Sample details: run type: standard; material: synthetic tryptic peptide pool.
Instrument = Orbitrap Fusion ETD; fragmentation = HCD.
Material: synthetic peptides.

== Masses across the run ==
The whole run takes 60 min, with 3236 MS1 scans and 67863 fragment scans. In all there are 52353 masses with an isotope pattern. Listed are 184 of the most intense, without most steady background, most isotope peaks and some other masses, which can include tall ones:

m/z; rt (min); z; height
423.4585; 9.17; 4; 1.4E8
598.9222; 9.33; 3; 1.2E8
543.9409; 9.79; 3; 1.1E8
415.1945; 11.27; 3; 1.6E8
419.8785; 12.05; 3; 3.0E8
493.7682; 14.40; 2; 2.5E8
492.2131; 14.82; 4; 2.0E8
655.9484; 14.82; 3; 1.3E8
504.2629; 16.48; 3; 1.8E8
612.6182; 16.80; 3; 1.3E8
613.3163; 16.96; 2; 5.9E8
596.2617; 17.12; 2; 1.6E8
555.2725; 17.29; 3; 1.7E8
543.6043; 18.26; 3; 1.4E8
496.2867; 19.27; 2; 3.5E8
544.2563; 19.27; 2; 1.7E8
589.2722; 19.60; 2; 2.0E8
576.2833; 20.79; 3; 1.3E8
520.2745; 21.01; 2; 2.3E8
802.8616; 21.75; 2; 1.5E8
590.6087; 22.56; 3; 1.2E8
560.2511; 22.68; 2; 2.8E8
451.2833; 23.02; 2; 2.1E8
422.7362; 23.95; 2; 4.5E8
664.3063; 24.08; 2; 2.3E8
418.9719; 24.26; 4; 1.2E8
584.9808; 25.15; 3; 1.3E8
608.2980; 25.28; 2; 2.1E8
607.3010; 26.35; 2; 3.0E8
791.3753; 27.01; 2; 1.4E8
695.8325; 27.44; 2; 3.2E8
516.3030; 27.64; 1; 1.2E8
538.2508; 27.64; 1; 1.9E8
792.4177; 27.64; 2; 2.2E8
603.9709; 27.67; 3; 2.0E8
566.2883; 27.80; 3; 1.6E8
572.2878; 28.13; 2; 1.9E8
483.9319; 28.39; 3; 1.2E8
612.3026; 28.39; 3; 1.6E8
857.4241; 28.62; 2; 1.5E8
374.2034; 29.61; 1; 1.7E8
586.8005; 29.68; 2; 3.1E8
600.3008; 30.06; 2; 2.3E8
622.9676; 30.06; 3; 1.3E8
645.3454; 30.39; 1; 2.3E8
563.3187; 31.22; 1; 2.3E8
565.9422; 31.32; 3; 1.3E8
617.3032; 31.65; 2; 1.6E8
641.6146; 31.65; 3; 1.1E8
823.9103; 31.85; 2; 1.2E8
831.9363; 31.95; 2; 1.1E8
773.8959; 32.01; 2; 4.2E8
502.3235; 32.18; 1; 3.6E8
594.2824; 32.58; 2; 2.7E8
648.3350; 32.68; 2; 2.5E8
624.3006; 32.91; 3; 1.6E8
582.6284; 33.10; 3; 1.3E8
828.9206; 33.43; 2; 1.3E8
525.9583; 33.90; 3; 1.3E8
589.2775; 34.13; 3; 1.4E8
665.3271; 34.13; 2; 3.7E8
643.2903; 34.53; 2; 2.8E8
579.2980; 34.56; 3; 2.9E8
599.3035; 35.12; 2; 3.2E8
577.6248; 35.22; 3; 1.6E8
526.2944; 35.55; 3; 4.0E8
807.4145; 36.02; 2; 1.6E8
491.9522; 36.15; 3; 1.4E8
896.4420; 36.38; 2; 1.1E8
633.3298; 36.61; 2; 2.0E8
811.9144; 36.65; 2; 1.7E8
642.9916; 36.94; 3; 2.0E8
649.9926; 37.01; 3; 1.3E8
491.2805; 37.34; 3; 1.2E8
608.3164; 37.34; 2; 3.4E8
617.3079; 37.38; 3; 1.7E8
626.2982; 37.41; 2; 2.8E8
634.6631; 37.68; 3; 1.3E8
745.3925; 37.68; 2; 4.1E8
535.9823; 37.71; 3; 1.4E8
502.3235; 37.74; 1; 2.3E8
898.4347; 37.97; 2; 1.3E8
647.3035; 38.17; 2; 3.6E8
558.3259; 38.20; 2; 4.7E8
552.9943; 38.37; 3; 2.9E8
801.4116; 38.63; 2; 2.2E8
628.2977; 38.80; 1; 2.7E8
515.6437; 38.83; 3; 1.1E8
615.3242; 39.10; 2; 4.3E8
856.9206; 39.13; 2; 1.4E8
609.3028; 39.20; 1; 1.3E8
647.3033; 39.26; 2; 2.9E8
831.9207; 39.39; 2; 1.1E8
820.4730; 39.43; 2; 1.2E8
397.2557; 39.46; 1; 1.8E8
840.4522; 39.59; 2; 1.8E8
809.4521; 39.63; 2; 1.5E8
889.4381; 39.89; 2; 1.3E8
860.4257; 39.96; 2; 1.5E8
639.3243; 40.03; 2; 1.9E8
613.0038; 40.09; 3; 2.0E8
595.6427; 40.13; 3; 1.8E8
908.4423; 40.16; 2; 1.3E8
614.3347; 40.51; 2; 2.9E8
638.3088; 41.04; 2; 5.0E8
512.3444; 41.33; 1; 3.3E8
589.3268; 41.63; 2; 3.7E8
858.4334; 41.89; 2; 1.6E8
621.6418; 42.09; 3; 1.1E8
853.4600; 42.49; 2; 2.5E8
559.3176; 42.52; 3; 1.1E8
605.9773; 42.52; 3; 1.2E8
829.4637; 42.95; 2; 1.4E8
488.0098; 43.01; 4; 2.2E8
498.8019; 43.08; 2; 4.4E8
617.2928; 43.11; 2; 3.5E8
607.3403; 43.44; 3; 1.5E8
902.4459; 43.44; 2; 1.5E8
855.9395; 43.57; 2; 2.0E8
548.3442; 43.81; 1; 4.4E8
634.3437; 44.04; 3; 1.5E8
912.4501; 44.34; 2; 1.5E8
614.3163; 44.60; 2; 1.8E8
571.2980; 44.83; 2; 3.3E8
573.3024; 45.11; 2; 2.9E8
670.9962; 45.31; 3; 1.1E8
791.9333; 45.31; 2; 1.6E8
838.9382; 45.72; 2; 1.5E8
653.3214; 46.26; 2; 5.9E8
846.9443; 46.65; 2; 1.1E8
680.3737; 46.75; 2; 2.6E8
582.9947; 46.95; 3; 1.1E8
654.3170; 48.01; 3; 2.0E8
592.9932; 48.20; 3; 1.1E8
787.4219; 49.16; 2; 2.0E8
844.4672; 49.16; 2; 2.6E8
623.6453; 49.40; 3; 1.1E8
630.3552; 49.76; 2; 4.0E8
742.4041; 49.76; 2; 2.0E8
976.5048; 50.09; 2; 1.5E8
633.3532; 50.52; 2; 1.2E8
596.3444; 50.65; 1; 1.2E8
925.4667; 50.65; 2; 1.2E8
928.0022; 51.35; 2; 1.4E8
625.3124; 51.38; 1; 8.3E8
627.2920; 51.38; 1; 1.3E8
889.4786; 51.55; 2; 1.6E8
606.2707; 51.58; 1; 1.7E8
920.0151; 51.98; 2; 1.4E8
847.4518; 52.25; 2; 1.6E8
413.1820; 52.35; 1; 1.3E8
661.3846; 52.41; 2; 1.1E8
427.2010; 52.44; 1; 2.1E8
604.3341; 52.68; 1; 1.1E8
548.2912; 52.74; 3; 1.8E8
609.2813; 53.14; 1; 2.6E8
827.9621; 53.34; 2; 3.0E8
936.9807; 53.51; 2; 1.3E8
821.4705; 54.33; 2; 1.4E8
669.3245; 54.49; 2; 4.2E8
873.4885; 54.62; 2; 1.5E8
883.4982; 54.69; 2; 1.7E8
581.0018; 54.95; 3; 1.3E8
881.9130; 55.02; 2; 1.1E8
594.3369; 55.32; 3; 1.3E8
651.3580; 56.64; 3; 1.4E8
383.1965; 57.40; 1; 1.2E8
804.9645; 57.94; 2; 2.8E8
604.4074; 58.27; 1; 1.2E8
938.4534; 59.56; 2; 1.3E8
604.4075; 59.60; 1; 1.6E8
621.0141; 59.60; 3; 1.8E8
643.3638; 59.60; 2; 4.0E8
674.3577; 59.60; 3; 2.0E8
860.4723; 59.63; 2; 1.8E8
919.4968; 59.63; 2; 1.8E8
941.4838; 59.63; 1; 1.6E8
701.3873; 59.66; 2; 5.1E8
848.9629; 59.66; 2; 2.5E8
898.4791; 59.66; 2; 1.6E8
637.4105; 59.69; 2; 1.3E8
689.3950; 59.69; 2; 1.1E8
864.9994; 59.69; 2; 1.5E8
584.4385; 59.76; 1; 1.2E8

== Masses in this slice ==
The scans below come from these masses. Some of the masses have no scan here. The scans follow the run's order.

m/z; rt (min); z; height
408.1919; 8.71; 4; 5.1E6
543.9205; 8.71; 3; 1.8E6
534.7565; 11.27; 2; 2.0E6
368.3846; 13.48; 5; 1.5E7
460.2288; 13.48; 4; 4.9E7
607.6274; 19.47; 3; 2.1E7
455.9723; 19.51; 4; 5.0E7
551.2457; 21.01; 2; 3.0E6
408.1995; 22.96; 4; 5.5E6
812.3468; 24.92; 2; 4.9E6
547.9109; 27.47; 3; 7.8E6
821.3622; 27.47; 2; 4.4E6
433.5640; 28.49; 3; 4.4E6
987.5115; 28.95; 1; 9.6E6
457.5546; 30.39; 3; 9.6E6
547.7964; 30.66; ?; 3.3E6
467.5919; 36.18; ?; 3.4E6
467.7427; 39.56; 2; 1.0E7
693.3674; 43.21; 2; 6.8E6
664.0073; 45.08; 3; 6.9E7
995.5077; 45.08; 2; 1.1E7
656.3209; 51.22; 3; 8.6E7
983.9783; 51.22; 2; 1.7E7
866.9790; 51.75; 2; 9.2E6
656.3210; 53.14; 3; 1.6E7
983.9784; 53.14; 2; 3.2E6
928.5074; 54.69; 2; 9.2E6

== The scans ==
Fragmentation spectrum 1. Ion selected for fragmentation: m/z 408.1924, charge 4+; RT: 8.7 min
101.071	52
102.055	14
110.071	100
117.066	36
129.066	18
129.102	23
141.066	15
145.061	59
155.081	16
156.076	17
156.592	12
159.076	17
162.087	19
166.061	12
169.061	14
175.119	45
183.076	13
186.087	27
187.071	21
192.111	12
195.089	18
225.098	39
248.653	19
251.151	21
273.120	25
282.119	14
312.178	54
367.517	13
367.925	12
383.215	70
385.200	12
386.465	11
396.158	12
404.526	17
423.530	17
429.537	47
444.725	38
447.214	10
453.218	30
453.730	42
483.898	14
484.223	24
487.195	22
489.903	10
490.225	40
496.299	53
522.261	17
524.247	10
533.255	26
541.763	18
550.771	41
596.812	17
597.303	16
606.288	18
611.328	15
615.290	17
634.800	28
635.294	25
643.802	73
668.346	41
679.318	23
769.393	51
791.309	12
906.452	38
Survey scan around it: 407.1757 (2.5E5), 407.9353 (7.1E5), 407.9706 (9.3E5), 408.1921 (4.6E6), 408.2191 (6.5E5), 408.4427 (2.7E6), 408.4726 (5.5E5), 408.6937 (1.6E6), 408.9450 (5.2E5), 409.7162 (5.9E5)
Matched peaks: 175.119 [y1] | 312.178 [y2] | 156.592 [y2++] | 383.215 [y3] | 192.111 [y3++] | 496.299 [y4] | 248.653 [y4++] | 611.328 [y5] | 668.346 [y6] | 769.393 [y7] | 385.200 [y7++] | 906.452 [y8] | 453.730 [y8++] | 522.261 [y9++] | 550.771 [y10++] | 367.517 [y10+++] | 615.290 [y11++] | 643.802 [y12++] | 429.537 [y12+++] | 679.318 [y13++] | 453.218 [y13+++] | 145.061 [b2] | 273.120 [b3] | 444.725 [y8-H2O++] | 541.763 [y10-H2O++] | 606.288 [y11-H2O++] | 634.800 [y12-H2O++] | 635.294 [y12-NH3++] | 117.066 [a2] | 129.066 [AG internal] | 141.066 [TG-H2O internal] | 159.076 [TG internal] | 169.061 [GE-H2O internal] | 186.087 [GQ internal] | 187.071 [GE internal] | 195.089 [GH internal] | 101.071 [Imm-Q] | 102.055 [Imm-E] | 110.071 [Imm-H]
Match: SGQAGEGHHTGDLAHR (0.99)

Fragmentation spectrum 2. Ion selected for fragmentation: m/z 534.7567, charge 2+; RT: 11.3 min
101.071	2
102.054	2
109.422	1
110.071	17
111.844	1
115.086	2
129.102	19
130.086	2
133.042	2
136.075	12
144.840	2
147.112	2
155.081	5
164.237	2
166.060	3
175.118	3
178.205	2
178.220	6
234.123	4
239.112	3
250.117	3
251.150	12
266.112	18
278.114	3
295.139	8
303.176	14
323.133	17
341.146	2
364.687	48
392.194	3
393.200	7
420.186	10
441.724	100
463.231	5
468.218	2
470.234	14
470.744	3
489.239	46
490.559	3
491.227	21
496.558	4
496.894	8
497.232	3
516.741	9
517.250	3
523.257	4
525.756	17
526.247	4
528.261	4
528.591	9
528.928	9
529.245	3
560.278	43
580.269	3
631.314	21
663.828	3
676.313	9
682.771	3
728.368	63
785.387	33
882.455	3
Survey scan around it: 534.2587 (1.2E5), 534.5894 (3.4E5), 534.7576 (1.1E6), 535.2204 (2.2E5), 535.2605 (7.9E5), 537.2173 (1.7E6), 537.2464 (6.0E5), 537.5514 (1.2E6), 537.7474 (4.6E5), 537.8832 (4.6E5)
Matched peaks: 175.118 [y1] | 303.176 [y2] | 489.239 [y4] | 560.278 [y5] | 631.314 [y6] | 728.368 [y7] | 364.687 [y7++] | 785.387 [y8] | 393.200 [y8++] | 441.724 [y9++] | 470.234 [y10++] | 341.146 [b4] | 580.269 [b7] | 266.112 [b3-H2O] | 323.133 [b4-H2O] | 420.186 [b5-H2O] | 491.227 [b6-H2O] | 102.054 [a1] | 525.756 [p-H2O++] | 526.247 [p-NH3++] | 155.081 [GP internal] | 101.071 [Imm-Q] | 470.744 [y10++ iso1]
Match: EGPGPAAGEQR (0.99)

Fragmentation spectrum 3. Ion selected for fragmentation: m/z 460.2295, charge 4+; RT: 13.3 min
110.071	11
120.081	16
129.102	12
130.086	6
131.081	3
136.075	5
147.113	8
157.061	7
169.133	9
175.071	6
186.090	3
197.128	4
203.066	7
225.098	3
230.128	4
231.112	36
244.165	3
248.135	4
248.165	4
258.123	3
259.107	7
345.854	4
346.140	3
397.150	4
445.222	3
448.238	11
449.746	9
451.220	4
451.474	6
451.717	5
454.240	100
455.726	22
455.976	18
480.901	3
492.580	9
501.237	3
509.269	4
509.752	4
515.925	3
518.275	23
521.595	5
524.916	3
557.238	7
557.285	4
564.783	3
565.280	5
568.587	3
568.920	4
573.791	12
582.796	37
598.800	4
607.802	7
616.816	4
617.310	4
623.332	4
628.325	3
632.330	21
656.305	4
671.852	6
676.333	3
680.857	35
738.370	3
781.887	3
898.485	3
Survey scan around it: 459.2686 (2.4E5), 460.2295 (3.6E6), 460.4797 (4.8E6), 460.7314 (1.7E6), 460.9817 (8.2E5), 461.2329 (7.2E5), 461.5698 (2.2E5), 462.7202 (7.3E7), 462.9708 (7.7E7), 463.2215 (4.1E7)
Matched peaks: 147.113 [y1] | 898.485 [y8] | 449.746 [y8++] | 518.275 [y9++] | 345.854 [y9+++] | 582.796 [y10++] | 632.330 [y11++] | 680.857 [y12++] | 454.240 [y12+++] | 738.370 [y13++] | 492.580 [y13+++] | 781.887 [y14++] | 521.595 [y14+++] | 129.102 [y1-H2O] | 130.086 [y1-NH3] | 509.269 [y9-H2O++] | 573.791 [y10-H2O++] | 671.852 [y12-H2O++] | 258.123 [b2-H2O] | 259.107 [b2-NH3] | 346.140 [b3-NH3] | 557.238 [b5-H2O] | 656.305 [b6-H2O] | 455.726 [p-H2O++++] | 455.976 [p-NH3++++] | 169.133 [PV-CO internal] | 175.071 [SD-CO internal] | 186.090 [GQ internal] | 197.128 [PV internal] | 203.066 [SD internal] | 110.071 [Imm-H] | 120.081 [Imm-F]
Match: QFSDPVEHGQRHTATK (0.99)

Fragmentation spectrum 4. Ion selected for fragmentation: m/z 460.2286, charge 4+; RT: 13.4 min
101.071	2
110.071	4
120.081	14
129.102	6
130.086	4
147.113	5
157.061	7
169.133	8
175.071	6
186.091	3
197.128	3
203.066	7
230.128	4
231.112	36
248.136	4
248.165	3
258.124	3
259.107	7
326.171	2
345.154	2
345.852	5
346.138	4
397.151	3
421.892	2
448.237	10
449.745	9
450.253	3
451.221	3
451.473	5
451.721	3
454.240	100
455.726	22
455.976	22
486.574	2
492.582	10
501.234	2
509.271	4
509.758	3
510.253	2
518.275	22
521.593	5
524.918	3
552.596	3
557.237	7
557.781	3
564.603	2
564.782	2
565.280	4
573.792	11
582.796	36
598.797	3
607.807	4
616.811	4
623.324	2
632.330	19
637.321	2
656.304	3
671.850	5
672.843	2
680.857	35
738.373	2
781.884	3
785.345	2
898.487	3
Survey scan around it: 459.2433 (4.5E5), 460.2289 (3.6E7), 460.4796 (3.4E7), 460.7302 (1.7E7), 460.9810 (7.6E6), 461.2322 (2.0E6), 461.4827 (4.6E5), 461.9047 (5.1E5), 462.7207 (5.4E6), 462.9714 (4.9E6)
Same precursor as scan 3 and at about the same time. Shared peaks include scan 3's y10++, y11++, y12++, y12+++, y13++, y13+++, y14++ and y14+++.
Matched peaks: 147.113 [y1] | 898.487 [y8] | 449.745 [y8++] | 518.275 [y9++] | 345.852 [y9+++] | 582.796 [y10++] | 632.330 [y11++] | 421.892 [y11+++] | 680.857 [y12++] | 454.240 [y12+++] | 738.373 [y13++] | 492.582 [y13+++] | 781.884 [y14++] | 521.593 [y14+++] | 564.603 [b15+++] | 129.102 [y1-H2O] | 130.086 [y1-NH3] | 509.271 [y9-H2O++] | 509.758 [y9-NH3++] | 573.792 [y10-H2O++] | 623.324 [y11-H2O++] | 671.850 [y12-H2O++] | 258.124 [b2-H2O] | 259.107 [b2-NH3] | 345.154 [b3-H2O] | 346.138 [b3-NH3] | 557.237 [b5-H2O] | 656.304 [b6-H2O] | 785.345 [b7-H2O] | 101.071 [a1] | 248.136 [a2] | 455.726 [p-H2O++++] | 455.976 [p-NH3++++] | 169.133 [PV-CO internal] | 175.071 [SD-CO internal] | 186.091 [GQ internal] | 197.128 [PV internal] | 203.066 [SD internal] | 326.171 [PVE internal] | 110.071 [Imm-H] | 120.081 [Imm-F] | 450.253 [y8++ iso1] | 510.253 [y9-NH3++ iso1]
Match: QFSDPVEHGQRHTATK (0.99)

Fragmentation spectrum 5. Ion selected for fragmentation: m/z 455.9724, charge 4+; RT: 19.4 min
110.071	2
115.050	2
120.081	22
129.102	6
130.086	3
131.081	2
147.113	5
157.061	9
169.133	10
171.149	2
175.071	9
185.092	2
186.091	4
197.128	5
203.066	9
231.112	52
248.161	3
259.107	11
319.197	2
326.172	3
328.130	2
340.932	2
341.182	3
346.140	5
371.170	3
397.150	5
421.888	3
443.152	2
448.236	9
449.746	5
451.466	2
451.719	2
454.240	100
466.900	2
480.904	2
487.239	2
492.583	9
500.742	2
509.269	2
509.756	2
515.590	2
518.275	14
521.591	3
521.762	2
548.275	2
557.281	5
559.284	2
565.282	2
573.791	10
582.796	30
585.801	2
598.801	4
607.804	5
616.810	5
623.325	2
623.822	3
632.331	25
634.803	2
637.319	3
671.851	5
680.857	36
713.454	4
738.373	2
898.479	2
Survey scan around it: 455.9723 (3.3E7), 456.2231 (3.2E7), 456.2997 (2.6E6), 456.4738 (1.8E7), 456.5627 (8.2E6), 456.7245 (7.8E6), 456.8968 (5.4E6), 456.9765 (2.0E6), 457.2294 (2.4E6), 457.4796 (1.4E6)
Against scan 4, the neutral mass is about 17.02 Da lighter. Recurring here: that scan's y10++, y11++, y11+++, y12++, y12+++, y13++, y13+++ and y14+++.
Matched peaks: 147.113 [y1] | 248.161 [y2] | 319.197 [y3] | 898.479 [y8] | 449.746 [y8++] | 518.275 [y9++] | 582.796 [y10++] | 632.331 [y11++] | 421.888 [y11+++] | 680.857 [y12++] | 454.240 [y12+++] | 738.373 [y13++] | 492.583 [y13+++] | 521.591 [y14+++] | 259.107 [b2] | 346.140 [b3] | 129.102 [y1-H2O] | 130.086 [y1-NH3] | 509.269 [y9-H2O++] | 573.791 [y10-H2O++] | 623.325 [y11-H2O++] | 623.822 [y11-NH3++] | 671.851 [y12-H2O++] | 328.130 [b3-H2O] | 443.152 [b4-H2O] | 231.112 [a2] | 451.466 [p-H2O++++] | 451.719 [p-NH3++++] | 169.133 [PV-CO internal] | 175.071 [SD-CO internal] | 186.091 [GQ internal] | 197.128 [PV internal] | 203.066 [SD internal] | 326.172 [PVE internal] | 110.071 [Imm-H] | 120.081 [Imm-F]
Match: [Gln->pyro-Glu]-QFSDPVEHGQRHTATK (0.99)

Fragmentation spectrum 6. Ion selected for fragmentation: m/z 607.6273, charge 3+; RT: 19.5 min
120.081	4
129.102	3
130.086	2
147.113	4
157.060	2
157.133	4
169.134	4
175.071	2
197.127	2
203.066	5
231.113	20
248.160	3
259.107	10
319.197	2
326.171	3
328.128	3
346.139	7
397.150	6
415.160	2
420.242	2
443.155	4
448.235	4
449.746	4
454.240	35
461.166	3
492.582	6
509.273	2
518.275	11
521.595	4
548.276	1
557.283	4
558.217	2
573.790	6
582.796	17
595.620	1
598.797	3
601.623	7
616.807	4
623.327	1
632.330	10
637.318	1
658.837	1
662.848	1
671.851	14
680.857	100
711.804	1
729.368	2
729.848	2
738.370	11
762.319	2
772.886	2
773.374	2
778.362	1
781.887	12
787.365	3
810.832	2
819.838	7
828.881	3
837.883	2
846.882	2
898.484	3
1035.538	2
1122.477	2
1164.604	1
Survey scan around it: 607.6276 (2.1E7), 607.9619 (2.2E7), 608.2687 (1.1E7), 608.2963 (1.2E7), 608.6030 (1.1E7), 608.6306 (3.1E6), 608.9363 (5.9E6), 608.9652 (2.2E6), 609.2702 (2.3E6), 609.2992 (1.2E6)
Same neutral mass as scan 5, in a different charge state and at about the same time. Shared peaks include scan 5's y8++, y9++, y10++, y11++, y12++, y13++, y13+++ and y14+++.
Matched peaks: 147.113 [y1] | 248.160 [y2] | 319.197 [y3] | 420.242 [y4] | 898.484 [y8] | 449.746 [y8++] | 1035.538 [y9] | 518.275 [y9++] | 582.796 [y10++] | 632.330 [y11++] | 680.857 [y12++] | 738.370 [y13++] | 492.582 [y13+++] | 781.887 [y14++] | 521.595 [y14+++] | 259.107 [b2] | 346.139 [b3] | 461.166 [b4] | 558.217 [b5] | 787.365 [b14++] | 837.883 [b15++] | 129.102 [y1-H2O] | 130.086 [y1-NH3] | 509.273 [y9-H2O++] | 573.790 [y10-H2O++] | 623.327 [y11-H2O++] | 671.851 [y12-H2O++] | 729.368 [y13-H2O++] | 772.886 [y14-H2O++] | 773.374 [y14-NH3++] | 328.128 [b3-H2O] | 443.155 [b4-H2O] | 828.881 [b15-H2O++] | 231.113 [a2] | 601.623 [p-H2O+++] | 169.134 [PV-CO internal] | 175.071 [SD-CO internal] | 197.127 [PV internal] | 203.066 [SD internal] | 326.171 [PVE internal] | 120.081 [Imm-F]
Match: [Gln->pyro-Glu]-QFSDPVEHGQRHTATK (0.99)

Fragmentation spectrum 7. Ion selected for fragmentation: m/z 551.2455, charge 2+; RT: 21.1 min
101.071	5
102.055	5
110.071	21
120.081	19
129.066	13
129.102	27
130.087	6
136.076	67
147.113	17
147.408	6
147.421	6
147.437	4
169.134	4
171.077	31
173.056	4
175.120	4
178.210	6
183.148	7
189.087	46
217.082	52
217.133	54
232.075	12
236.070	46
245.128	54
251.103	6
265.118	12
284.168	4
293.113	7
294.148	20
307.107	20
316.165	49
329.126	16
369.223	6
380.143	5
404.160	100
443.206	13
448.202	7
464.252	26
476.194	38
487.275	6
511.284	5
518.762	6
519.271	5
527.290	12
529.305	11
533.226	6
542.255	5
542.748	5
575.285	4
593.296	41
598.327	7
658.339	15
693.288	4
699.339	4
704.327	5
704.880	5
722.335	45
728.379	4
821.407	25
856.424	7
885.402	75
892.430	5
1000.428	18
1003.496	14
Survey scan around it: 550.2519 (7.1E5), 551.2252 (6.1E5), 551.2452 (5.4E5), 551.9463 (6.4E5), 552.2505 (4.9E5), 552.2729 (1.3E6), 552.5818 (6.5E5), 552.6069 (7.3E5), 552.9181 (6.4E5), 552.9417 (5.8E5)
Matched peaks: 147.113 [y1] | 294.148 [y2] | 464.252 [y4] | 593.296 [y5] | 722.335 [y6] | 885.402 [y7] | 443.206 [y7++] | 1000.428 [y8] | 217.082 [b2] | 380.143 [b3] | 129.102 [y1-H2O] | 130.087 [y1-NH3] | 529.305 [y5-CH4SO] | 575.285 [y5-H2O] | 658.339 [y6-CH4SO] | 704.327 [y6-H2O] | 821.407 [y7-CH4SO] | 189.087 [a2] | 102.055 [Imm-E] | 136.076 [Imm-Y]
Match: TDYEEGLM[Oxidation]K (0.90)

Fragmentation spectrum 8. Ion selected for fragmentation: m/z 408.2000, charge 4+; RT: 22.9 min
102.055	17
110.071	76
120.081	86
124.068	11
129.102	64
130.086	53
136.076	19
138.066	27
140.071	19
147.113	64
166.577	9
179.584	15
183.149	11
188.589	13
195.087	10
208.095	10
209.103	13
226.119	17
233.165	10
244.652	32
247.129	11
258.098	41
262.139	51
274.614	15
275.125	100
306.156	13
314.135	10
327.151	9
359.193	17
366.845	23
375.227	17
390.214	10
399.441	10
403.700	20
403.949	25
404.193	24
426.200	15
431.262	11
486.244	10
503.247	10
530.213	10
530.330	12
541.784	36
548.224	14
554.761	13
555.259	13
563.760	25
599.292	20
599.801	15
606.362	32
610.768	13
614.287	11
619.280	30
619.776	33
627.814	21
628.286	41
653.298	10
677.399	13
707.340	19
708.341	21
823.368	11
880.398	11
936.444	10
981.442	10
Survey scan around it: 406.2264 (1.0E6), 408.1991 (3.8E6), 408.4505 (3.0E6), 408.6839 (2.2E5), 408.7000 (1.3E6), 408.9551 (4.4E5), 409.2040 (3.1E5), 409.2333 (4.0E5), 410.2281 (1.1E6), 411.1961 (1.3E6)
Matched peaks: 147.113 [y1] | 262.139 [y2] | 375.227 [y3] | 541.784 [y8++] | 599.292 [y9++] | 627.814 [y10++] | 275.125 [b2] | 138.066 [b2++] | 188.589 [b3++] | 548.224 [b5] | 274.614 [b5++] | 426.200 [b7++] | 563.760 [b9++] | 628.286 [b10++] | 129.102 [y1-H2O] | 130.086 [y1-NH3] | 179.584 [b3-H2O++] | 208.095 [b4-H2O++] | 530.213 [b5-H2O] | 981.442 [b8-NH3] | 554.761 [b9-H2O++] | 619.280 [b10-H2O++] | 619.776 [b10-NH3++] | 247.129 [a2] | 403.700 [p-H2O++++] | 403.949 [p-NH3++++] | 102.055 [Imm-E] | 110.071 [Imm-H] | 120.081 [Imm-F] | 404.193 [p-NH3++++ iso1] | 555.259 [b9-H2O++ iso1] | 599.801 [y9++ iso1]
Match: HHTGDFRFQEIDK (0.99)

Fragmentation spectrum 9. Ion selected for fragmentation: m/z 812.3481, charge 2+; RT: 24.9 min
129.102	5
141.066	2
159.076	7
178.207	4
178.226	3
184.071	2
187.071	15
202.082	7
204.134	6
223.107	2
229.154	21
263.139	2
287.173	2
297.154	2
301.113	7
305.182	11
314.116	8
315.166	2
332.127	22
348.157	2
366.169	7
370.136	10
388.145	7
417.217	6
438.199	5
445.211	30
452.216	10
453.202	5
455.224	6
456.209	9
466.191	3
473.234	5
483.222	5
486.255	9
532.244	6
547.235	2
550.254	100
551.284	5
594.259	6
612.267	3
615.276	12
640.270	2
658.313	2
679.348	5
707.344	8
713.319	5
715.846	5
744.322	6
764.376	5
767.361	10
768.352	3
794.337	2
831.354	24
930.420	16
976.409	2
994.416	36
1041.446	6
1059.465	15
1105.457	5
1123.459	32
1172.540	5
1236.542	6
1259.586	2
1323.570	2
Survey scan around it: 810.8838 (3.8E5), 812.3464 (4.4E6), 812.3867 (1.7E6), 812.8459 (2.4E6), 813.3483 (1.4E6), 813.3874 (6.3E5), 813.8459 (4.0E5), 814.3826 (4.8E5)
Matched peaks: 204.134 [y2] | 305.182 [y3] | 452.216 [y4] | 615.276 [y5] | 744.322 [y6] | 831.354 [y7] | 994.416 [y8] | 1123.459 [y9] | 1236.542 [y10] | 1323.570 [y11] | 187.071 [b2] | 301.113 [b3] | 388.145 [b4] | 129.102 [y1-H2O] | 287.173 [y3-H2O] | 551.284 [y5-CH4SO] | 767.361 [y7-CH4SO] | 930.420 [y8-CH4SO] | 976.409 [y8-H2O] | 1059.465 [y9-CH4SO] | 1105.457 [y9-H2O] | 1172.540 [y10-CH4SO] | 1259.586 [y11-CH4SO] | 370.136 [b4-H2O] | 483.222 [b5-H2O] | 612.267 [b6-H2O] | 159.076 [a2] | 297.154 [NSL-H2O internal] | 315.166 [NSL internal] | 768.352 [y7-CH4SO iso1]
Match: GENSLEYSEYM[Oxidation]TGK (0.99)

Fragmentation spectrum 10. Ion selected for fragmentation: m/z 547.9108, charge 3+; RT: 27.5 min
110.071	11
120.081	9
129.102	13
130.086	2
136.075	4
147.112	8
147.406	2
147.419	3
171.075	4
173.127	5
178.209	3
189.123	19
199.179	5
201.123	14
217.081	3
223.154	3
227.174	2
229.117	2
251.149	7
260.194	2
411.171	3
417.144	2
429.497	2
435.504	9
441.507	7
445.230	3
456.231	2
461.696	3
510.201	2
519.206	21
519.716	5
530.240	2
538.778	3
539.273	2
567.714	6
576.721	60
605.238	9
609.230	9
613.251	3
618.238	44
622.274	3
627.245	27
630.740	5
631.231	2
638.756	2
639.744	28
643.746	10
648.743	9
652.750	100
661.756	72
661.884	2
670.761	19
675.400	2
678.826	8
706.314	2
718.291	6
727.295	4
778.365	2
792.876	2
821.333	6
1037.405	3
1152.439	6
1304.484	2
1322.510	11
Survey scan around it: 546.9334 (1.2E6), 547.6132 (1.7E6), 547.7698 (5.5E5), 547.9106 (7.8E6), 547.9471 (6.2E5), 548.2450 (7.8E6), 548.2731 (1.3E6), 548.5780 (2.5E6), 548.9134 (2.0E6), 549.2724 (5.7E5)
Matched peaks: 189.123 [y2] | 251.149 [b2] | 445.230 [b4] | 706.314 [b6] | 821.333 [b7] | 411.171 [b7++] | 461.696 [b8++] | 1037.405 [b9] | 519.206 [b9++] | 1152.439 [b10] | 576.721 [b10++] | 627.245 [b11++] | 670.761 [b12++] | 727.295 [b13++] | 510.201 [b9-H2O++] | 567.714 [b10-H2O++] | 618.238 [b11-H2O++] | 1322.510 [b12-H2O] | 661.756 [b12-H2O++] | 718.291 [b13-H2O++] | 223.154 [a2] | 173.127 [SL-CO internal] | 199.179 [LL-CO internal] | 201.123 [SL internal] | 217.081 [TD internal] | 227.174 [LL internal] | 110.071 [Imm-H] | 519.716 [b9++ iso1]
Match: HLGHC[Carbamidomethyl]TDTDDTSLLG (0.99)

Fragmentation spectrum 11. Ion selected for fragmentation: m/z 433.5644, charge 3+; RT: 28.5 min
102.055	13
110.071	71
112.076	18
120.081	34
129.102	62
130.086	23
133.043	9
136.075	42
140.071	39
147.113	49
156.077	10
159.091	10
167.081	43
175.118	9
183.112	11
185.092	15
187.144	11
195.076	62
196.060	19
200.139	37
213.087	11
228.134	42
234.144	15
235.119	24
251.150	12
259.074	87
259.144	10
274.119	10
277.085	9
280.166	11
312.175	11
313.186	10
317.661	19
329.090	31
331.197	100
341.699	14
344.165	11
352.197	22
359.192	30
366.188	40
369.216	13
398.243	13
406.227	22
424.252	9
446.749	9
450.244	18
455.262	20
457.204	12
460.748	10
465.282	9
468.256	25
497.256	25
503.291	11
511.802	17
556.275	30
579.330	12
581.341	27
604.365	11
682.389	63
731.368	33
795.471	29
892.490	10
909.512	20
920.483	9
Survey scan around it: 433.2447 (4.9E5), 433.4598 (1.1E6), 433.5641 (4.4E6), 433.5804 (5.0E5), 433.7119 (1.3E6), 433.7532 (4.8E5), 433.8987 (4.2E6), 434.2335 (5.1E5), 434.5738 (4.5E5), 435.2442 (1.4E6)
Matched peaks: 147.113 [y1] | 234.144 [y2] | 331.197 [y3] | 468.256 [y4] | 581.341 [y5] | 682.389 [y6] | 341.699 [y6++] | 795.471 [y7] | 398.243 [y7++] | 909.512 [y8] | 455.262 [y8++] | 511.802 [y9++] | 277.085 [b2] | 129.102 [y1-H2O] | 130.086 [y1-NH3] | 313.186 [y3-H2O] | 450.244 [y4-H2O] | 892.490 [y8-NH3] | 446.749 [y8-NH3++] | 503.291 [y9-NH3++] | 213.087 [b2-CH4SO] | 259.074 [b2-H2O] | 102.055 [a1] | 167.081 [PS-H2O internal] | 185.092 [PS internal] | 200.139 [IN-CO internal] | 228.134 [IN internal] | 235.119 [HP internal] | 251.150 [LH internal] | 352.197 [TLH internal] | 465.282 [LTLH internal] | 110.071 [Imm-H]
Match: EM[Oxidation]INLTLHPSK (0.99)

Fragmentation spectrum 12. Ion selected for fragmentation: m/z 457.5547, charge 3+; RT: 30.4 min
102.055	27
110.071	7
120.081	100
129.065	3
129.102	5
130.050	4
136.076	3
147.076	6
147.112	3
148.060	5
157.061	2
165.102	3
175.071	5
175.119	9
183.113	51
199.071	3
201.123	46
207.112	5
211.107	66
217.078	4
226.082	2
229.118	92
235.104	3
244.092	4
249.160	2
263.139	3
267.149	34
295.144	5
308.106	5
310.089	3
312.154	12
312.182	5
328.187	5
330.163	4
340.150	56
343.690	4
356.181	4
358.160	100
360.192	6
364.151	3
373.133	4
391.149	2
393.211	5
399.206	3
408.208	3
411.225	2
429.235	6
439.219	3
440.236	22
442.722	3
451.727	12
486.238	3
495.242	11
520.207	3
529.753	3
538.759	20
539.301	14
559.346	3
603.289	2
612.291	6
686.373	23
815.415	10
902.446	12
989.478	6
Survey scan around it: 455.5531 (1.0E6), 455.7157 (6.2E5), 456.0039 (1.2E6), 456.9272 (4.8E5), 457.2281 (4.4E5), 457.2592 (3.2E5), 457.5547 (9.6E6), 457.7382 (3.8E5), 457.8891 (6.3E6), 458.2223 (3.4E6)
Matched peaks: 175.119 [y1] | 440.236 [y3] | 539.301 [y4] | 686.373 [y5] | 343.690 [y5++] | 815.415 [y6] | 408.208 [y6++] | 902.446 [y7] | 451.727 [y7++] | 989.478 [y8] | 495.242 [y8++] | 538.759 [y9++] | 612.291 [y10++] | 295.144 [b2] | 399.206 [y6-H2O++] | 442.722 [y7-H2O++] | 486.238 [y8-H2O++] | 529.753 [y9-H2O++] | 603.289 [y10-H2O++] | 267.149 [a2] | 364.151 [SEF internal] | 391.149 [SSSE internal] | 102.055 [Imm-E] | 110.071 [Imm-H] | 120.081 [Imm-F]
Match: FFSSSEFVQHR (0.99)

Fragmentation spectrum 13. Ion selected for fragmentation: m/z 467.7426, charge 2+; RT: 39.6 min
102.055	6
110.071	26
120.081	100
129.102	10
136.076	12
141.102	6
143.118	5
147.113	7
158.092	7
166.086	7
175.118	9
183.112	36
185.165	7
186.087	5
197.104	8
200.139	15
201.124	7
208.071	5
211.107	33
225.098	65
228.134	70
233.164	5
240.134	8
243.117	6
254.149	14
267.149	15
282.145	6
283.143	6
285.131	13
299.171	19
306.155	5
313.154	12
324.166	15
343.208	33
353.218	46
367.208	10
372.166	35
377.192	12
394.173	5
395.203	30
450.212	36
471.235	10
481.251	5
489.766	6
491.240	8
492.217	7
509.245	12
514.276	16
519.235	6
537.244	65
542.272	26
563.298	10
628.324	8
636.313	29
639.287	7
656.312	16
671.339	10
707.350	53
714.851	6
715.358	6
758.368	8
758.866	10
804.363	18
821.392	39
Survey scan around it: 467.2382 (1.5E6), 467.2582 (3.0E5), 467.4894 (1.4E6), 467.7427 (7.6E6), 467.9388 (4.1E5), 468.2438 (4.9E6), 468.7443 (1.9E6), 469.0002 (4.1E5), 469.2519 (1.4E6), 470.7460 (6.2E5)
Matched peaks: 166.086 [y1] | 313.154 [y2] | 450.212 [y3] | 537.244 [y4] | 636.313 [y5] | 707.350 [y6] | 821.392 [y7] | 228.134 [b2] | 299.171 [b3] | 519.235 [y4-H2O] | 804.363 [y7-NH3] | 211.107 [b2-NH3] | 282.145 [b3-NH3] | 200.139 [a2] | 158.092 [NA-CO internal] | 186.087 [NA internal] | 197.104 [SH-CO internal] | 225.098 [SH internal] | 285.131 [HF internal] | 306.155 [VSH-H2O internal] | 324.166 [VSH internal] | 372.166 [SHF internal] | 395.203 [AVSH internal] | 471.235 [VSHF internal] | 110.071 [Imm-H] | 120.081 [Imm-F]
Match: LNAVSHFF (0.98)

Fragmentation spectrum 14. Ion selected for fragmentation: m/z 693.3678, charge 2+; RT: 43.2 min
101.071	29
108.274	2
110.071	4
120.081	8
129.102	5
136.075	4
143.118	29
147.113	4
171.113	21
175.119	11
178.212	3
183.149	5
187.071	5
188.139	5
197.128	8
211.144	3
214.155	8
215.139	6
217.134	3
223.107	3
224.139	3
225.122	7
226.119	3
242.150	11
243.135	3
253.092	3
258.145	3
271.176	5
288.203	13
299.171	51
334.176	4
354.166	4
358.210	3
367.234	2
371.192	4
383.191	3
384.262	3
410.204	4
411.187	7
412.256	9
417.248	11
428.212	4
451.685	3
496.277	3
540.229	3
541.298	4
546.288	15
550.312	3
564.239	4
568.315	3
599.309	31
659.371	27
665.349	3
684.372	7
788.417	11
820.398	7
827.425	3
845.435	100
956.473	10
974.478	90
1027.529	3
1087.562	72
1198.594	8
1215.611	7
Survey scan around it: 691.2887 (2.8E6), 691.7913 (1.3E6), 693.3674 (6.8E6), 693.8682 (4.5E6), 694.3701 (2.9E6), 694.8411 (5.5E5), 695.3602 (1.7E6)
Matched peaks: 175.119 [y1] | 288.203 [y2] | 417.248 [y3] | 546.288 [y4] | 659.371 [y5] | 788.417 [y6] | 845.435 [y7] | 974.478 [y8] | 1087.562 [y9] | 1215.611 [y10] | 171.113 [b2] | 299.171 [b3] | 412.256 [b4] | 541.298 [b5] | 827.425 [y7-H2O] | 956.473 [y8-H2O] | 1198.594 [y10-NH3] | 599.309 [y10-H2O++] | 143.118 [a2] | 271.176 [a3] | 384.262 [a4] | 187.071 [EG internal] | 214.155 [LQ-CO internal] | 215.139 [LE-CO internal] | 225.122 [LE-H2O internal] | 242.150 [LQ internal] | 243.135 [LE internal] | 371.192 [QLE internal] | 428.212 [QLEG internal] | 101.071 [Imm-Q]
Match: GLQLEGELEELR (0.99)

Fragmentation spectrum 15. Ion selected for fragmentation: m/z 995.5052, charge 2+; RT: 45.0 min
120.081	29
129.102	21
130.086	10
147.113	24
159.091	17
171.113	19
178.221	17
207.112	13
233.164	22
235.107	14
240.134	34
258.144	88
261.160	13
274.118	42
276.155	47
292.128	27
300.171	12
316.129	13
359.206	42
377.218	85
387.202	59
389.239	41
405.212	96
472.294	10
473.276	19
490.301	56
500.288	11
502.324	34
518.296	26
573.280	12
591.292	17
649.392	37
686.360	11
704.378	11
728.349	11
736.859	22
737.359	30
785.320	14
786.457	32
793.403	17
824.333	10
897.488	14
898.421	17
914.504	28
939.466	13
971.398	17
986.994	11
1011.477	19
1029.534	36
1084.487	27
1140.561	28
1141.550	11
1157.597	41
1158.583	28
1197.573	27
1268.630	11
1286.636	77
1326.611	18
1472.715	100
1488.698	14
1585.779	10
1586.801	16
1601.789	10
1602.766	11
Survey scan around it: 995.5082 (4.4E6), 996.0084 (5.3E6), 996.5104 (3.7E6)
Matched peaks: 147.113 [y1] | 276.155 [y2] | 389.239 [y3] | 502.324 [y4] | 649.392 [y5] | 786.457 [y6] | 914.504 [y7] | 1029.534 [y8] | 1157.597 [y9] | 1286.636 [y10] | 1472.715 [y11] | 736.859 [y11++] | 793.403 [y12++] | 171.113 [b2] | 258.144 [b3] | 405.212 [b4] | 518.296 [b5] | 704.378 [b6] | 1488.698 [b12] | 1601.789 [b13] | 129.102 [y1-H2O] | 130.086 [y1-NH3] | 897.488 [y7-NH3] | 1140.561 [y9-NH3] | 1268.630 [y10-H2O] | 728.349 [y11-NH3++] | 240.134 [b3-H2O] | 387.202 [b4-H2O] | 500.288 [b5-H2O] | 686.360 [b6-H2O] | 377.218 [a4] | 490.301 [a5] | 986.994 [p-NH3++] | 207.112 [SF-CO internal] | 233.164 [FI-CO internal] | 235.107 [SF internal] | 261.160 [FI internal] | 274.118 [GSF-H2O internal] | 292.128 [GSF internal] | 300.171 [IW internal] | 316.129 [WE internal] | 120.081 [Imm-F] | 159.091 [Imm-W] | 737.359 [y11++ iso1] | 1141.550 [y9-NH3 iso1] | 1158.583 [y9 iso1]
Match: IGSFIWEQDQHFLIEK (0.99)

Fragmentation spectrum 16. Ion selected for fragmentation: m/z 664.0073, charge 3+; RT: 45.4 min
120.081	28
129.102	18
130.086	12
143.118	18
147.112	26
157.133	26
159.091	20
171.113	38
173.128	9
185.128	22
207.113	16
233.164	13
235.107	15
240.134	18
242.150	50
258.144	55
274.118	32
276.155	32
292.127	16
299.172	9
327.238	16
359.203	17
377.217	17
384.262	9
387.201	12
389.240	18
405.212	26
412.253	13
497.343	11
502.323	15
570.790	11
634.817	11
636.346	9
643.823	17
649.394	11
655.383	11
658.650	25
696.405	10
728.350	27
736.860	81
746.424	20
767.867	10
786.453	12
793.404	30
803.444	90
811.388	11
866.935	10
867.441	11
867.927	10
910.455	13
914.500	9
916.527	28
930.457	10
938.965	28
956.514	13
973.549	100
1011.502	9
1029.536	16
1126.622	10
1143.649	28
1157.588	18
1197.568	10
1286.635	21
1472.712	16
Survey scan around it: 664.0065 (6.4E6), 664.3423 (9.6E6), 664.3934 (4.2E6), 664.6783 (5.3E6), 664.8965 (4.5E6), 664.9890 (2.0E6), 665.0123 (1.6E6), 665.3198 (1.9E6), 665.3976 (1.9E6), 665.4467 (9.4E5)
Same neutral mass as scan 15, at another charge and at about the same time. Recurring here: scan 15's y6, y7, y8, y9, y10, y11, y11++ and y12++.
Matched peaks: 147.112 [y1] | 276.155 [y2] | 389.240 [y3] | 502.323 [y4] | 649.394 [y5] | 786.453 [y6] | 914.500 [y7] | 1029.536 [y8] | 1157.588 [y9] | 1286.635 [y10] | 643.823 [y10++] | 1472.712 [y11] | 736.860 [y11++] | 793.404 [y12++] | 866.935 [y13++] | 910.455 [y14++] | 938.965 [y15++] | 171.113 [b2] | 258.144 [b3] | 405.212 [b4] | 129.102 [y1-H2O] | 130.086 [y1-NH3] | 570.790 [y9-NH3++] | 634.817 [y10-H2O++] | 728.350 [y11-NH3++] | 930.457 [y15-NH3++] | 240.134 [b3-H2O] | 387.201 [b4-H2O] | 143.118 [a2] | 377.217 [a4] | 207.113 [SF-CO internal] | 235.107 [SF internal] | 274.118 [GSF-H2O internal] | 292.127 [GSF internal] | 120.081 [Imm-F] | 159.091 [Imm-W] | 867.441 [y13++ iso1]
Match: IGSFIWEQDQHFLIEK (0.99)

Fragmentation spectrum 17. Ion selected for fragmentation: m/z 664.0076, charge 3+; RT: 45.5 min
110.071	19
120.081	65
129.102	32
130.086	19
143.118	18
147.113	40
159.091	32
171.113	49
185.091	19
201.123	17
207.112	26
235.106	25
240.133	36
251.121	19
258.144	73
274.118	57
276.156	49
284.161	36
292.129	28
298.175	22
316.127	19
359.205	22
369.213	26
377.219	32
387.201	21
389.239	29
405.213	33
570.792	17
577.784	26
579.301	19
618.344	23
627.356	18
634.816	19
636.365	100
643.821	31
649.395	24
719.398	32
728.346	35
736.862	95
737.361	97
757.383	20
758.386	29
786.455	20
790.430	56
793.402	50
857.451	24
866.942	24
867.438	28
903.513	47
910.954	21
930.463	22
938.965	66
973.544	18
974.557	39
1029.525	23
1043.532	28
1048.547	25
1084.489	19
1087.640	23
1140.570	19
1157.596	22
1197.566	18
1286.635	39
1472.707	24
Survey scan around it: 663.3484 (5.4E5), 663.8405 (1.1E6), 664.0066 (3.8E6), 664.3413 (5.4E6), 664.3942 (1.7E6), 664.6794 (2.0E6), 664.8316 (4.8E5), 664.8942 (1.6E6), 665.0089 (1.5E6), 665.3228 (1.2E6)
Same precursor as scan 16 and at about the same time. Shared peaks include that scan's y9, y10, y10++, y11, y11++, y12++, y13++ and y15++.
Matched peaks: 147.113 [y1] | 276.156 [y2] | 389.239 [y3] | 649.395 [y5] | 786.455 [y6] | 1029.525 [y8] | 1157.596 [y9] | 579.301 [y9++] | 1286.635 [y10] | 643.821 [y10++] | 1472.707 [y11] | 736.862 [y11++] | 793.402 [y12++] | 866.942 [y13++] | 938.965 [y15++] | 171.113 [b2] | 258.144 [b3] | 405.213 [b4] | 129.102 [y1-H2O] | 130.086 [y1-NH3] | 1140.570 [y9-NH3] | 570.792 [y9-NH3++] | 634.816 [y10-H2O++] | 728.346 [y11-NH3++] | 240.133 [b3-H2O] | 387.201 [b4-H2O] | 143.118 [a2] | 377.219 [a4] | 207.112 [SF-CO internal] | 235.106 [SF internal] | 274.118 [GSF-H2O internal] | 292.129 [GSF internal] | 316.127 [WE internal] | 110.071 [Imm-H] | 120.081 [Imm-F] | 159.091 [Imm-W] | 737.361 [y11++ iso1] | 867.438 [y13++ iso1]
Match: IGSFIWEQDQHFLIEK (0.99)

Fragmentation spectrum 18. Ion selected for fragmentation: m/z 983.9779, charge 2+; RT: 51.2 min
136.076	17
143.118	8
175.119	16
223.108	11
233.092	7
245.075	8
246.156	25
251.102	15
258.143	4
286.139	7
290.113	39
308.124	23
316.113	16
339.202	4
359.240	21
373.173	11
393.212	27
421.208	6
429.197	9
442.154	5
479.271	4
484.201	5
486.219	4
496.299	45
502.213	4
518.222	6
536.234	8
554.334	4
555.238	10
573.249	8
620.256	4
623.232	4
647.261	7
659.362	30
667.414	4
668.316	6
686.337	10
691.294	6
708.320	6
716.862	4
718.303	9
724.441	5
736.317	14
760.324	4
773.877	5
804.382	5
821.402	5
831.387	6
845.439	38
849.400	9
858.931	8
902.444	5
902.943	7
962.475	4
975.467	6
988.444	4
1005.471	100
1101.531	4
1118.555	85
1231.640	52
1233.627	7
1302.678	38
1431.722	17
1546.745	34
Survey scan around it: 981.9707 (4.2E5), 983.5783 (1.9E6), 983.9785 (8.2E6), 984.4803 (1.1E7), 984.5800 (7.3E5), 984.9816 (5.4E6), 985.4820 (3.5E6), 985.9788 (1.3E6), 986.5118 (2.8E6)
Matched peaks: 175.119 [y1] | 246.156 [y2] | 359.240 [y3] | 496.299 [y4] | 659.362 [y5] | 845.439 [y6] | 1005.471 [y7] | 1118.555 [y8] | 1231.640 [y9] | 1302.678 [y10] | 1431.722 [y11] | 1546.745 [y12] | 773.877 [y12++] | 858.931 [y14++] | 902.444 [y15++] | 251.102 [b2] | 308.124 [b3] | 421.208 [b4] | 536.234 [b5] | 736.317 [b7] | 849.400 [b8] | 962.475 [b9] | 479.271 [y4-NH3] | 988.444 [y7-NH3] | 1101.531 [y8-NH3] | 233.092 [b2-H2O] | 290.113 [b3-H2O] | 518.222 [b5-H2O] | 647.261 [b6-H2O] | 718.303 [b7-H2O] | 831.387 [b8-H2O] | 223.108 [a2] | 393.212 [a4] | 708.320 [a7] | 821.402 [a8] | 975.467 [p-NH3++] | 245.075 [DE internal] | 258.143 [SGI internal] | 286.139 [GID internal] | 316.113 [DEA internal] | 373.173 [SGID internal] | 429.197 [IDEA internal] | 136.076 [Imm-Y] | 902.943 [y15++ iso1]
Match: YSGIDEALLC[Carbamidomethyl]WYHIAR (0.99)

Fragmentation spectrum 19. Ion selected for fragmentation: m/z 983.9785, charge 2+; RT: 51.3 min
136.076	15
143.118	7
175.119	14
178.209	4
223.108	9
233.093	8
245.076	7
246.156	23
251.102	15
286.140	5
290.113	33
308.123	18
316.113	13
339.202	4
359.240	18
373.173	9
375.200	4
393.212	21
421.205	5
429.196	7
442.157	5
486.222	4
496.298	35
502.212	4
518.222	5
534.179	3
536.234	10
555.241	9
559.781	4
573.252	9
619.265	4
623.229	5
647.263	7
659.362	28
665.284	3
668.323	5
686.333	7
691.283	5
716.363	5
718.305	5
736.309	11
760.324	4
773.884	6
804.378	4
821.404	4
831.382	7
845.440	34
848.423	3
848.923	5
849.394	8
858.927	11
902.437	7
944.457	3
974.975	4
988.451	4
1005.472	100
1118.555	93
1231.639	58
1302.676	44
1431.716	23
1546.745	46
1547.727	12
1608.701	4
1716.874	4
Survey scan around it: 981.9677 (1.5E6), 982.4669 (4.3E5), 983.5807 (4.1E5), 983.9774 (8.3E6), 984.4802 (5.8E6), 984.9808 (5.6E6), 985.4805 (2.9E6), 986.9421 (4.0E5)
The same precursor as scan 18 and at about the same time. Shared peaks include scan 18's y7, y8, y9, y10, y11, y12, y14++ and y15++.
Matched peaks: 175.119 [y1] | 246.156 [y2] | 359.240 [y3] | 496.298 [y4] | 659.362 [y5] | 845.440 [y6] | 1005.472 [y7] | 1118.555 [y8] | 559.781 [y8++] | 1231.639 [y9] | 1302.676 [y10] | 1431.716 [y11] | 716.363 [y11++] | 1546.745 [y12] | 858.927 [y14++] | 902.437 [y15++] | 251.102 [b2] | 308.123 [b3] | 421.205 [b4] | 536.234 [b5] | 736.309 [b7] | 849.394 [b8] | 1608.701 [b13] | 988.451 [y7-NH3] | 233.093 [b2-H2O] | 290.113 [b3-H2O] | 518.222 [b5-H2O] | 647.263 [b6-H2O] | 718.305 [b7-H2O] | 831.382 [b8-H2O] | 223.108 [a2] | 393.212 [a4] | 821.404 [a8] | 974.975 [p-H2O++] | 245.076 [DE internal] | 286.140 [GID internal] | 316.113 [DEA internal] | 373.173 [SGID internal] | 429.196 [IDEA internal] | 136.076 [Imm-Y] | 1547.727 [y12 iso1]
Match: YSGIDEALLC[Carbamidomethyl]WYHIAR (0.99)

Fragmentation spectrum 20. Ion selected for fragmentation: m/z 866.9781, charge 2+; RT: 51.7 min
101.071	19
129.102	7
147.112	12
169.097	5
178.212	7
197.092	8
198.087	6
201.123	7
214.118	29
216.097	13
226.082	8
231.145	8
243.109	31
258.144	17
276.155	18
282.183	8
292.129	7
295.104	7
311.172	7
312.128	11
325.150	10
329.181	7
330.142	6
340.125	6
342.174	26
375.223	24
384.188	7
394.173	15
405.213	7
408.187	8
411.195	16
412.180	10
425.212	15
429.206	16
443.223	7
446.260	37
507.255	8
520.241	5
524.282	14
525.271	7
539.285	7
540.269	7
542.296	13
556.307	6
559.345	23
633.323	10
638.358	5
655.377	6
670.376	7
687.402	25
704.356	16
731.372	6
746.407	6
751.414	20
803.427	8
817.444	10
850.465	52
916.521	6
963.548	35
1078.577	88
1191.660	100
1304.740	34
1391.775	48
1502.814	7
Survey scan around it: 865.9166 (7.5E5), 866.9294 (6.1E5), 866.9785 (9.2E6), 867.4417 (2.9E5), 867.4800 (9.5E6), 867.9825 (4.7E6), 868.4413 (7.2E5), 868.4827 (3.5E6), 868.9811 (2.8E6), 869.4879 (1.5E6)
Matched peaks: 147.112 [y1] | 276.155 [y2] | 375.223 [y3] | 446.260 [y4] | 559.345 [y5] | 687.402 [y6] | 850.465 [y7] | 963.548 [y8] | 1078.577 [y9] | 1191.660 [y10] | 1304.740 [y11] | 1391.775 [y12] | 817.444 [y14++] | 214.118 [b2] | 342.174 [b3] | 429.206 [b4] | 542.296 [b5] | 655.377 [b6] | 129.102 [y1-H2O] | 258.144 [y2-H2O] | 670.376 [y6-NH3] | 1502.814 [y13-NH3] | 751.414 [y13-H2O++] | 197.092 [b2-NH3] | 325.150 [b3-NH3] | 411.195 [b4-H2O] | 412.180 [b4-NH3] | 524.282 [b5-H2O] | 525.271 [b5-NH3] | 198.087 [QS-H2O internal] | 201.123 [SL internal] | 216.097 [QS internal] | 243.109 [NQ internal] | 292.129 [YQ internal] | 311.172 [QSL-H2O internal] | 312.128 [NQS-H2O internal] | 329.181 [QSL internal] | 330.142 [NQS internal] | 405.213 [LYQ internal] | 443.223 [NQSL internal] | 520.241 [DLYQ internal] | 101.071 [Imm-Q]
Match: VNQSLLDLYQLAVEK (0.99)

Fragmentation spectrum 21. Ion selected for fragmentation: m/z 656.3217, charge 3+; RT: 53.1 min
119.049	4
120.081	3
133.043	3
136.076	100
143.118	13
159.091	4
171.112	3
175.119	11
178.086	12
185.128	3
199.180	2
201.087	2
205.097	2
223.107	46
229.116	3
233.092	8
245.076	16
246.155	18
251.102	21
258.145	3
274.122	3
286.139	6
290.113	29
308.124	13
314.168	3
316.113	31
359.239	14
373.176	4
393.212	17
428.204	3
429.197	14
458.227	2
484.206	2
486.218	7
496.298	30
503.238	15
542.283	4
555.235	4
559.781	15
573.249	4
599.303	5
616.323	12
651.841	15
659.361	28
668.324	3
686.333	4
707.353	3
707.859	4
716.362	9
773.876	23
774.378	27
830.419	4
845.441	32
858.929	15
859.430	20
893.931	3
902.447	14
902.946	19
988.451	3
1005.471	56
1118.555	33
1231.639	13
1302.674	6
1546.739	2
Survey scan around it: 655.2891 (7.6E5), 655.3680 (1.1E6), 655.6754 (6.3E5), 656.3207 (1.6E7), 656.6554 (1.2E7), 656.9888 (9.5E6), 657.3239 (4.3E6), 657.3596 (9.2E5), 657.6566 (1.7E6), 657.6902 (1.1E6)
Same neutral mass as scan 19, in a different charge state, but 2 min later. The peaks in common include scan 19's y8, y8++, y9, y10, y11++, y12, y14++ and y15++.
Matched peaks: 175.119 [y1] | 246.155 [y2] | 359.239 [y3] | 496.298 [y4] | 659.361 [y5] | 845.441 [y6] | 1005.471 [y7] | 503.238 [y7++] | 1118.555 [y8] | 559.781 [y8++] | 1231.639 [y9] | 616.323 [y9++] | 1302.674 [y10] | 651.841 [y10++] | 716.362 [y11++] | 1546.739 [y12] | 773.876 [y12++] | 830.419 [y13++] | 858.929 [y14++] | 902.447 [y15++] | 251.102 [b2] | 308.124 [b3] | 988.451 [y7-NH3] | 707.353 [y11-H2O++] | 893.931 [y15-NH3++] | 233.092 [b2-H2O] | 290.113 [b3-H2O] | 223.107 [a2] | 143.118 [GI-CO internal] | 171.112 [GI internal] | 185.128 [AL internal] | 201.087 [EA internal] | 229.116 [ID internal] | 245.076 [DE internal] | 258.145 [SGI internal] | 274.122 [LC[Carbamidomethyl] internal] | 286.139 [GID internal] | 314.168 [EAL internal] | 316.113 [DEA internal] | 373.176 [SGID internal] | 429.197 [IDEA internal] | 133.043 [Imm-C(cam)] | 136.076 [Imm-Y] | 159.091 [Imm-W] | 707.859 [y11-H2O++ iso1] | 774.378 [y12++ iso1] | 859.430 [y14++ iso1] | 902.946 [y15++ iso1]
Match: YSGIDEALLC[Carbamidomethyl]WYHIAR (0.99)

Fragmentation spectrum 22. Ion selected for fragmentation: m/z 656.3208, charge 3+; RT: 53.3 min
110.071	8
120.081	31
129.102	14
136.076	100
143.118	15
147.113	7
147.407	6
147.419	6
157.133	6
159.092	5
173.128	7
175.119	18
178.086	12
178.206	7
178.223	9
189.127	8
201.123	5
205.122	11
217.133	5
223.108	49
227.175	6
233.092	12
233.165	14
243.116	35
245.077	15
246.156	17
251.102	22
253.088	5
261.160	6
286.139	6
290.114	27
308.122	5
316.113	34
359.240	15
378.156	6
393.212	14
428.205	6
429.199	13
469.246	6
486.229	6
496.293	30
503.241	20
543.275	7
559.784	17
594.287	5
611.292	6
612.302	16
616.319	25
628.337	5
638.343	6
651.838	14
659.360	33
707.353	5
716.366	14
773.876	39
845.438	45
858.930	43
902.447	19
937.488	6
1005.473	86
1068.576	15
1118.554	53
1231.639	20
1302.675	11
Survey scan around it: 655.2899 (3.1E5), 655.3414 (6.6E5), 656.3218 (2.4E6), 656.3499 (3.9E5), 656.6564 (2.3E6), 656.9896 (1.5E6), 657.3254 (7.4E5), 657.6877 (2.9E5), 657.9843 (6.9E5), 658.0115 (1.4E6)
Same neutral mass as scan 18, in a different charge state, but 2 min later. The peaks in common include that scan's y6, y7, y8, y9, y10, y12++, y14++ and y15++.
Matched peaks: 175.119 [y1] | 246.156 [y2] | 359.240 [y3] | 496.293 [y4] | 659.360 [y5] | 845.438 [y6] | 1005.473 [y7] | 503.241 [y7++] | 1118.554 [y8] | 559.784 [y8++] | 1231.639 [y9] | 616.319 [y9++] | 1302.675 [y10] | 651.838 [y10++] | 716.366 [y11++] | 773.876 [y12++] | 858.930 [y14++] | 902.447 [y15++] | 251.102 [b2] | 308.122 [b3] | 707.353 [y11-H2O++] | 233.092 [b2-H2O] | 290.114 [b3-H2O] | 223.108 [a2] | 227.175 [LL internal] | 245.077 [DE internal] | 286.139 [GID internal] | 316.113 [DEA internal] | 429.199 [IDEA internal] | 110.071 [Imm-H] | 136.076 [Imm-Y] | 159.092 [Imm-W]
Match: YSGIDEALLC[Carbamidomethyl]WYHIAR (0.99)

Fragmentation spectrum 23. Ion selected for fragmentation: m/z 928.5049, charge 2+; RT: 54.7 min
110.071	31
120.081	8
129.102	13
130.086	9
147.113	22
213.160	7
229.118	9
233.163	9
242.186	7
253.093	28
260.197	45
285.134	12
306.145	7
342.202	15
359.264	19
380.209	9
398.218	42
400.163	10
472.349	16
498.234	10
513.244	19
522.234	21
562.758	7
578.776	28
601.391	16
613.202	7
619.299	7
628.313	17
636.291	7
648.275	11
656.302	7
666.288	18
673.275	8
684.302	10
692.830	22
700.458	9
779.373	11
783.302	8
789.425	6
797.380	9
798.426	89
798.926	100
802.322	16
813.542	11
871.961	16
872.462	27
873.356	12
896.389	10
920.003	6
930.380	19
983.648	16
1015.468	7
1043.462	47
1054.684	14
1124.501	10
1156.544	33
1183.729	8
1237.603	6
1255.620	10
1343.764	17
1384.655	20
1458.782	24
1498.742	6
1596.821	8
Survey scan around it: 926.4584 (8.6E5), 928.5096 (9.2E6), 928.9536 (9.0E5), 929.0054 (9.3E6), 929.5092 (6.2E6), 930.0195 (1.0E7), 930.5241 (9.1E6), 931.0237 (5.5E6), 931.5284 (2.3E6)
Matched peaks: 147.113 [y1] | 260.197 [y2] | 359.264 [y3] | 472.349 [y4] | 601.391 [y5] | 700.458 [y6] | 813.542 [y7] | 983.648 [y9] | 1054.684 [y10] | 1183.729 [y11] | 1343.764 [y12] | 1458.782 [y13] | 798.426 [y14++] | 871.961 [y15++] | 398.218 [b3] | 513.244 [b4] | 673.275 [b5] | 802.322 [b6] | 873.356 [b7] | 930.380 [b8] | 1043.462 [b9] | 522.234 [b9++] | 1156.544 [b10] | 578.776 [b10++] | 1255.620 [b11] | 628.313 [b11++] | 1384.655 [b12] | 692.830 [b12++] | 1596.821 [b14] | 129.102 [y1-H2O] | 130.086 [y1-NH3] | 242.186 [y2-H2O] | 789.425 [y14-H2O++] | 380.209 [b3-H2O] | 1237.603 [b11-H2O] | 619.299 [b11-H2O++] | 233.163 [a2] | 1015.468 [a9] | 213.160 [LV internal] | 229.118 [VE internal] | 253.093 [HD internal] | 285.134 [FH internal] | 342.202 [LVE internal] | 400.163 [FHD internal] | 110.071 [Imm-H] | 120.081 [Imm-F] | 798.926 [y14++ iso1] | 872.462 [y15++ iso1]
Match: IFHDC[Carbamidomethyl]EAGLLVELVLK (0.99)

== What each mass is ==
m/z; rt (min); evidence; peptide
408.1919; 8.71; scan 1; SGQAGEGHHTGDLAHR
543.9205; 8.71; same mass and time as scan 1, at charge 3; SGQAGEGHHTGDLAHR
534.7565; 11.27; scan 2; EGPGPAAGEQR
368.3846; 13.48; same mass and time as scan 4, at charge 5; QFSDPVEHGQRHTATK
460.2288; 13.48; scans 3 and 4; QFSDPVEHGQRHTATK
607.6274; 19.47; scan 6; [Gln->pyro-Glu]-QFSDPVEHGQRHTATK
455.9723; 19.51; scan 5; [Gln->pyro-Glu]-QFSDPVEHGQRHTATK
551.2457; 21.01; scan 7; TDYEEGLM[Oxidation]K
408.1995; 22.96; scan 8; HHTGDFRFQEIDK
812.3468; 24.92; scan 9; GENSLEYSEYM[Oxidation]TGK
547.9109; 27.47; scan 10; HLGHC[Carbamidomethyl]TDTDDTSLLG
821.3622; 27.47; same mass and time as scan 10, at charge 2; HLGHC[Carbamidomethyl]TDTDDTSLLG
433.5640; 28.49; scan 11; EM[Oxidation]INLTLHPSK
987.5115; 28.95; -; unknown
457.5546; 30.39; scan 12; FFSSSEFVQHR
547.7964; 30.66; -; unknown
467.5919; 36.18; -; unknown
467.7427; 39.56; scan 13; LNAVSHFF
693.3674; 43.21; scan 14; GLQLEGELEELR
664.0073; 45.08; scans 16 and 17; IGSFIWEQDQHFLIEK
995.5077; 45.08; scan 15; IGSFIWEQDQHFLIEK
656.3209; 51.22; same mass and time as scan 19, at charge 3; YSGIDEALLC[Carbamidomethyl]WYHIAR
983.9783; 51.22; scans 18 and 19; YSGIDEALLC[Carbamidomethyl]WYHIAR
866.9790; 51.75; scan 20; VNQSLLDLYQLAVEK
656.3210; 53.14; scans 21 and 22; YSGIDEALLC[Carbamidomethyl]WYHIAR
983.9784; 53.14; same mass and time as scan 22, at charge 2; YSGIDEALLC[Carbamidomethyl]WYHIAR
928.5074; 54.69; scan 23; IFHDC[Carbamidomethyl]EAGLLVELVLK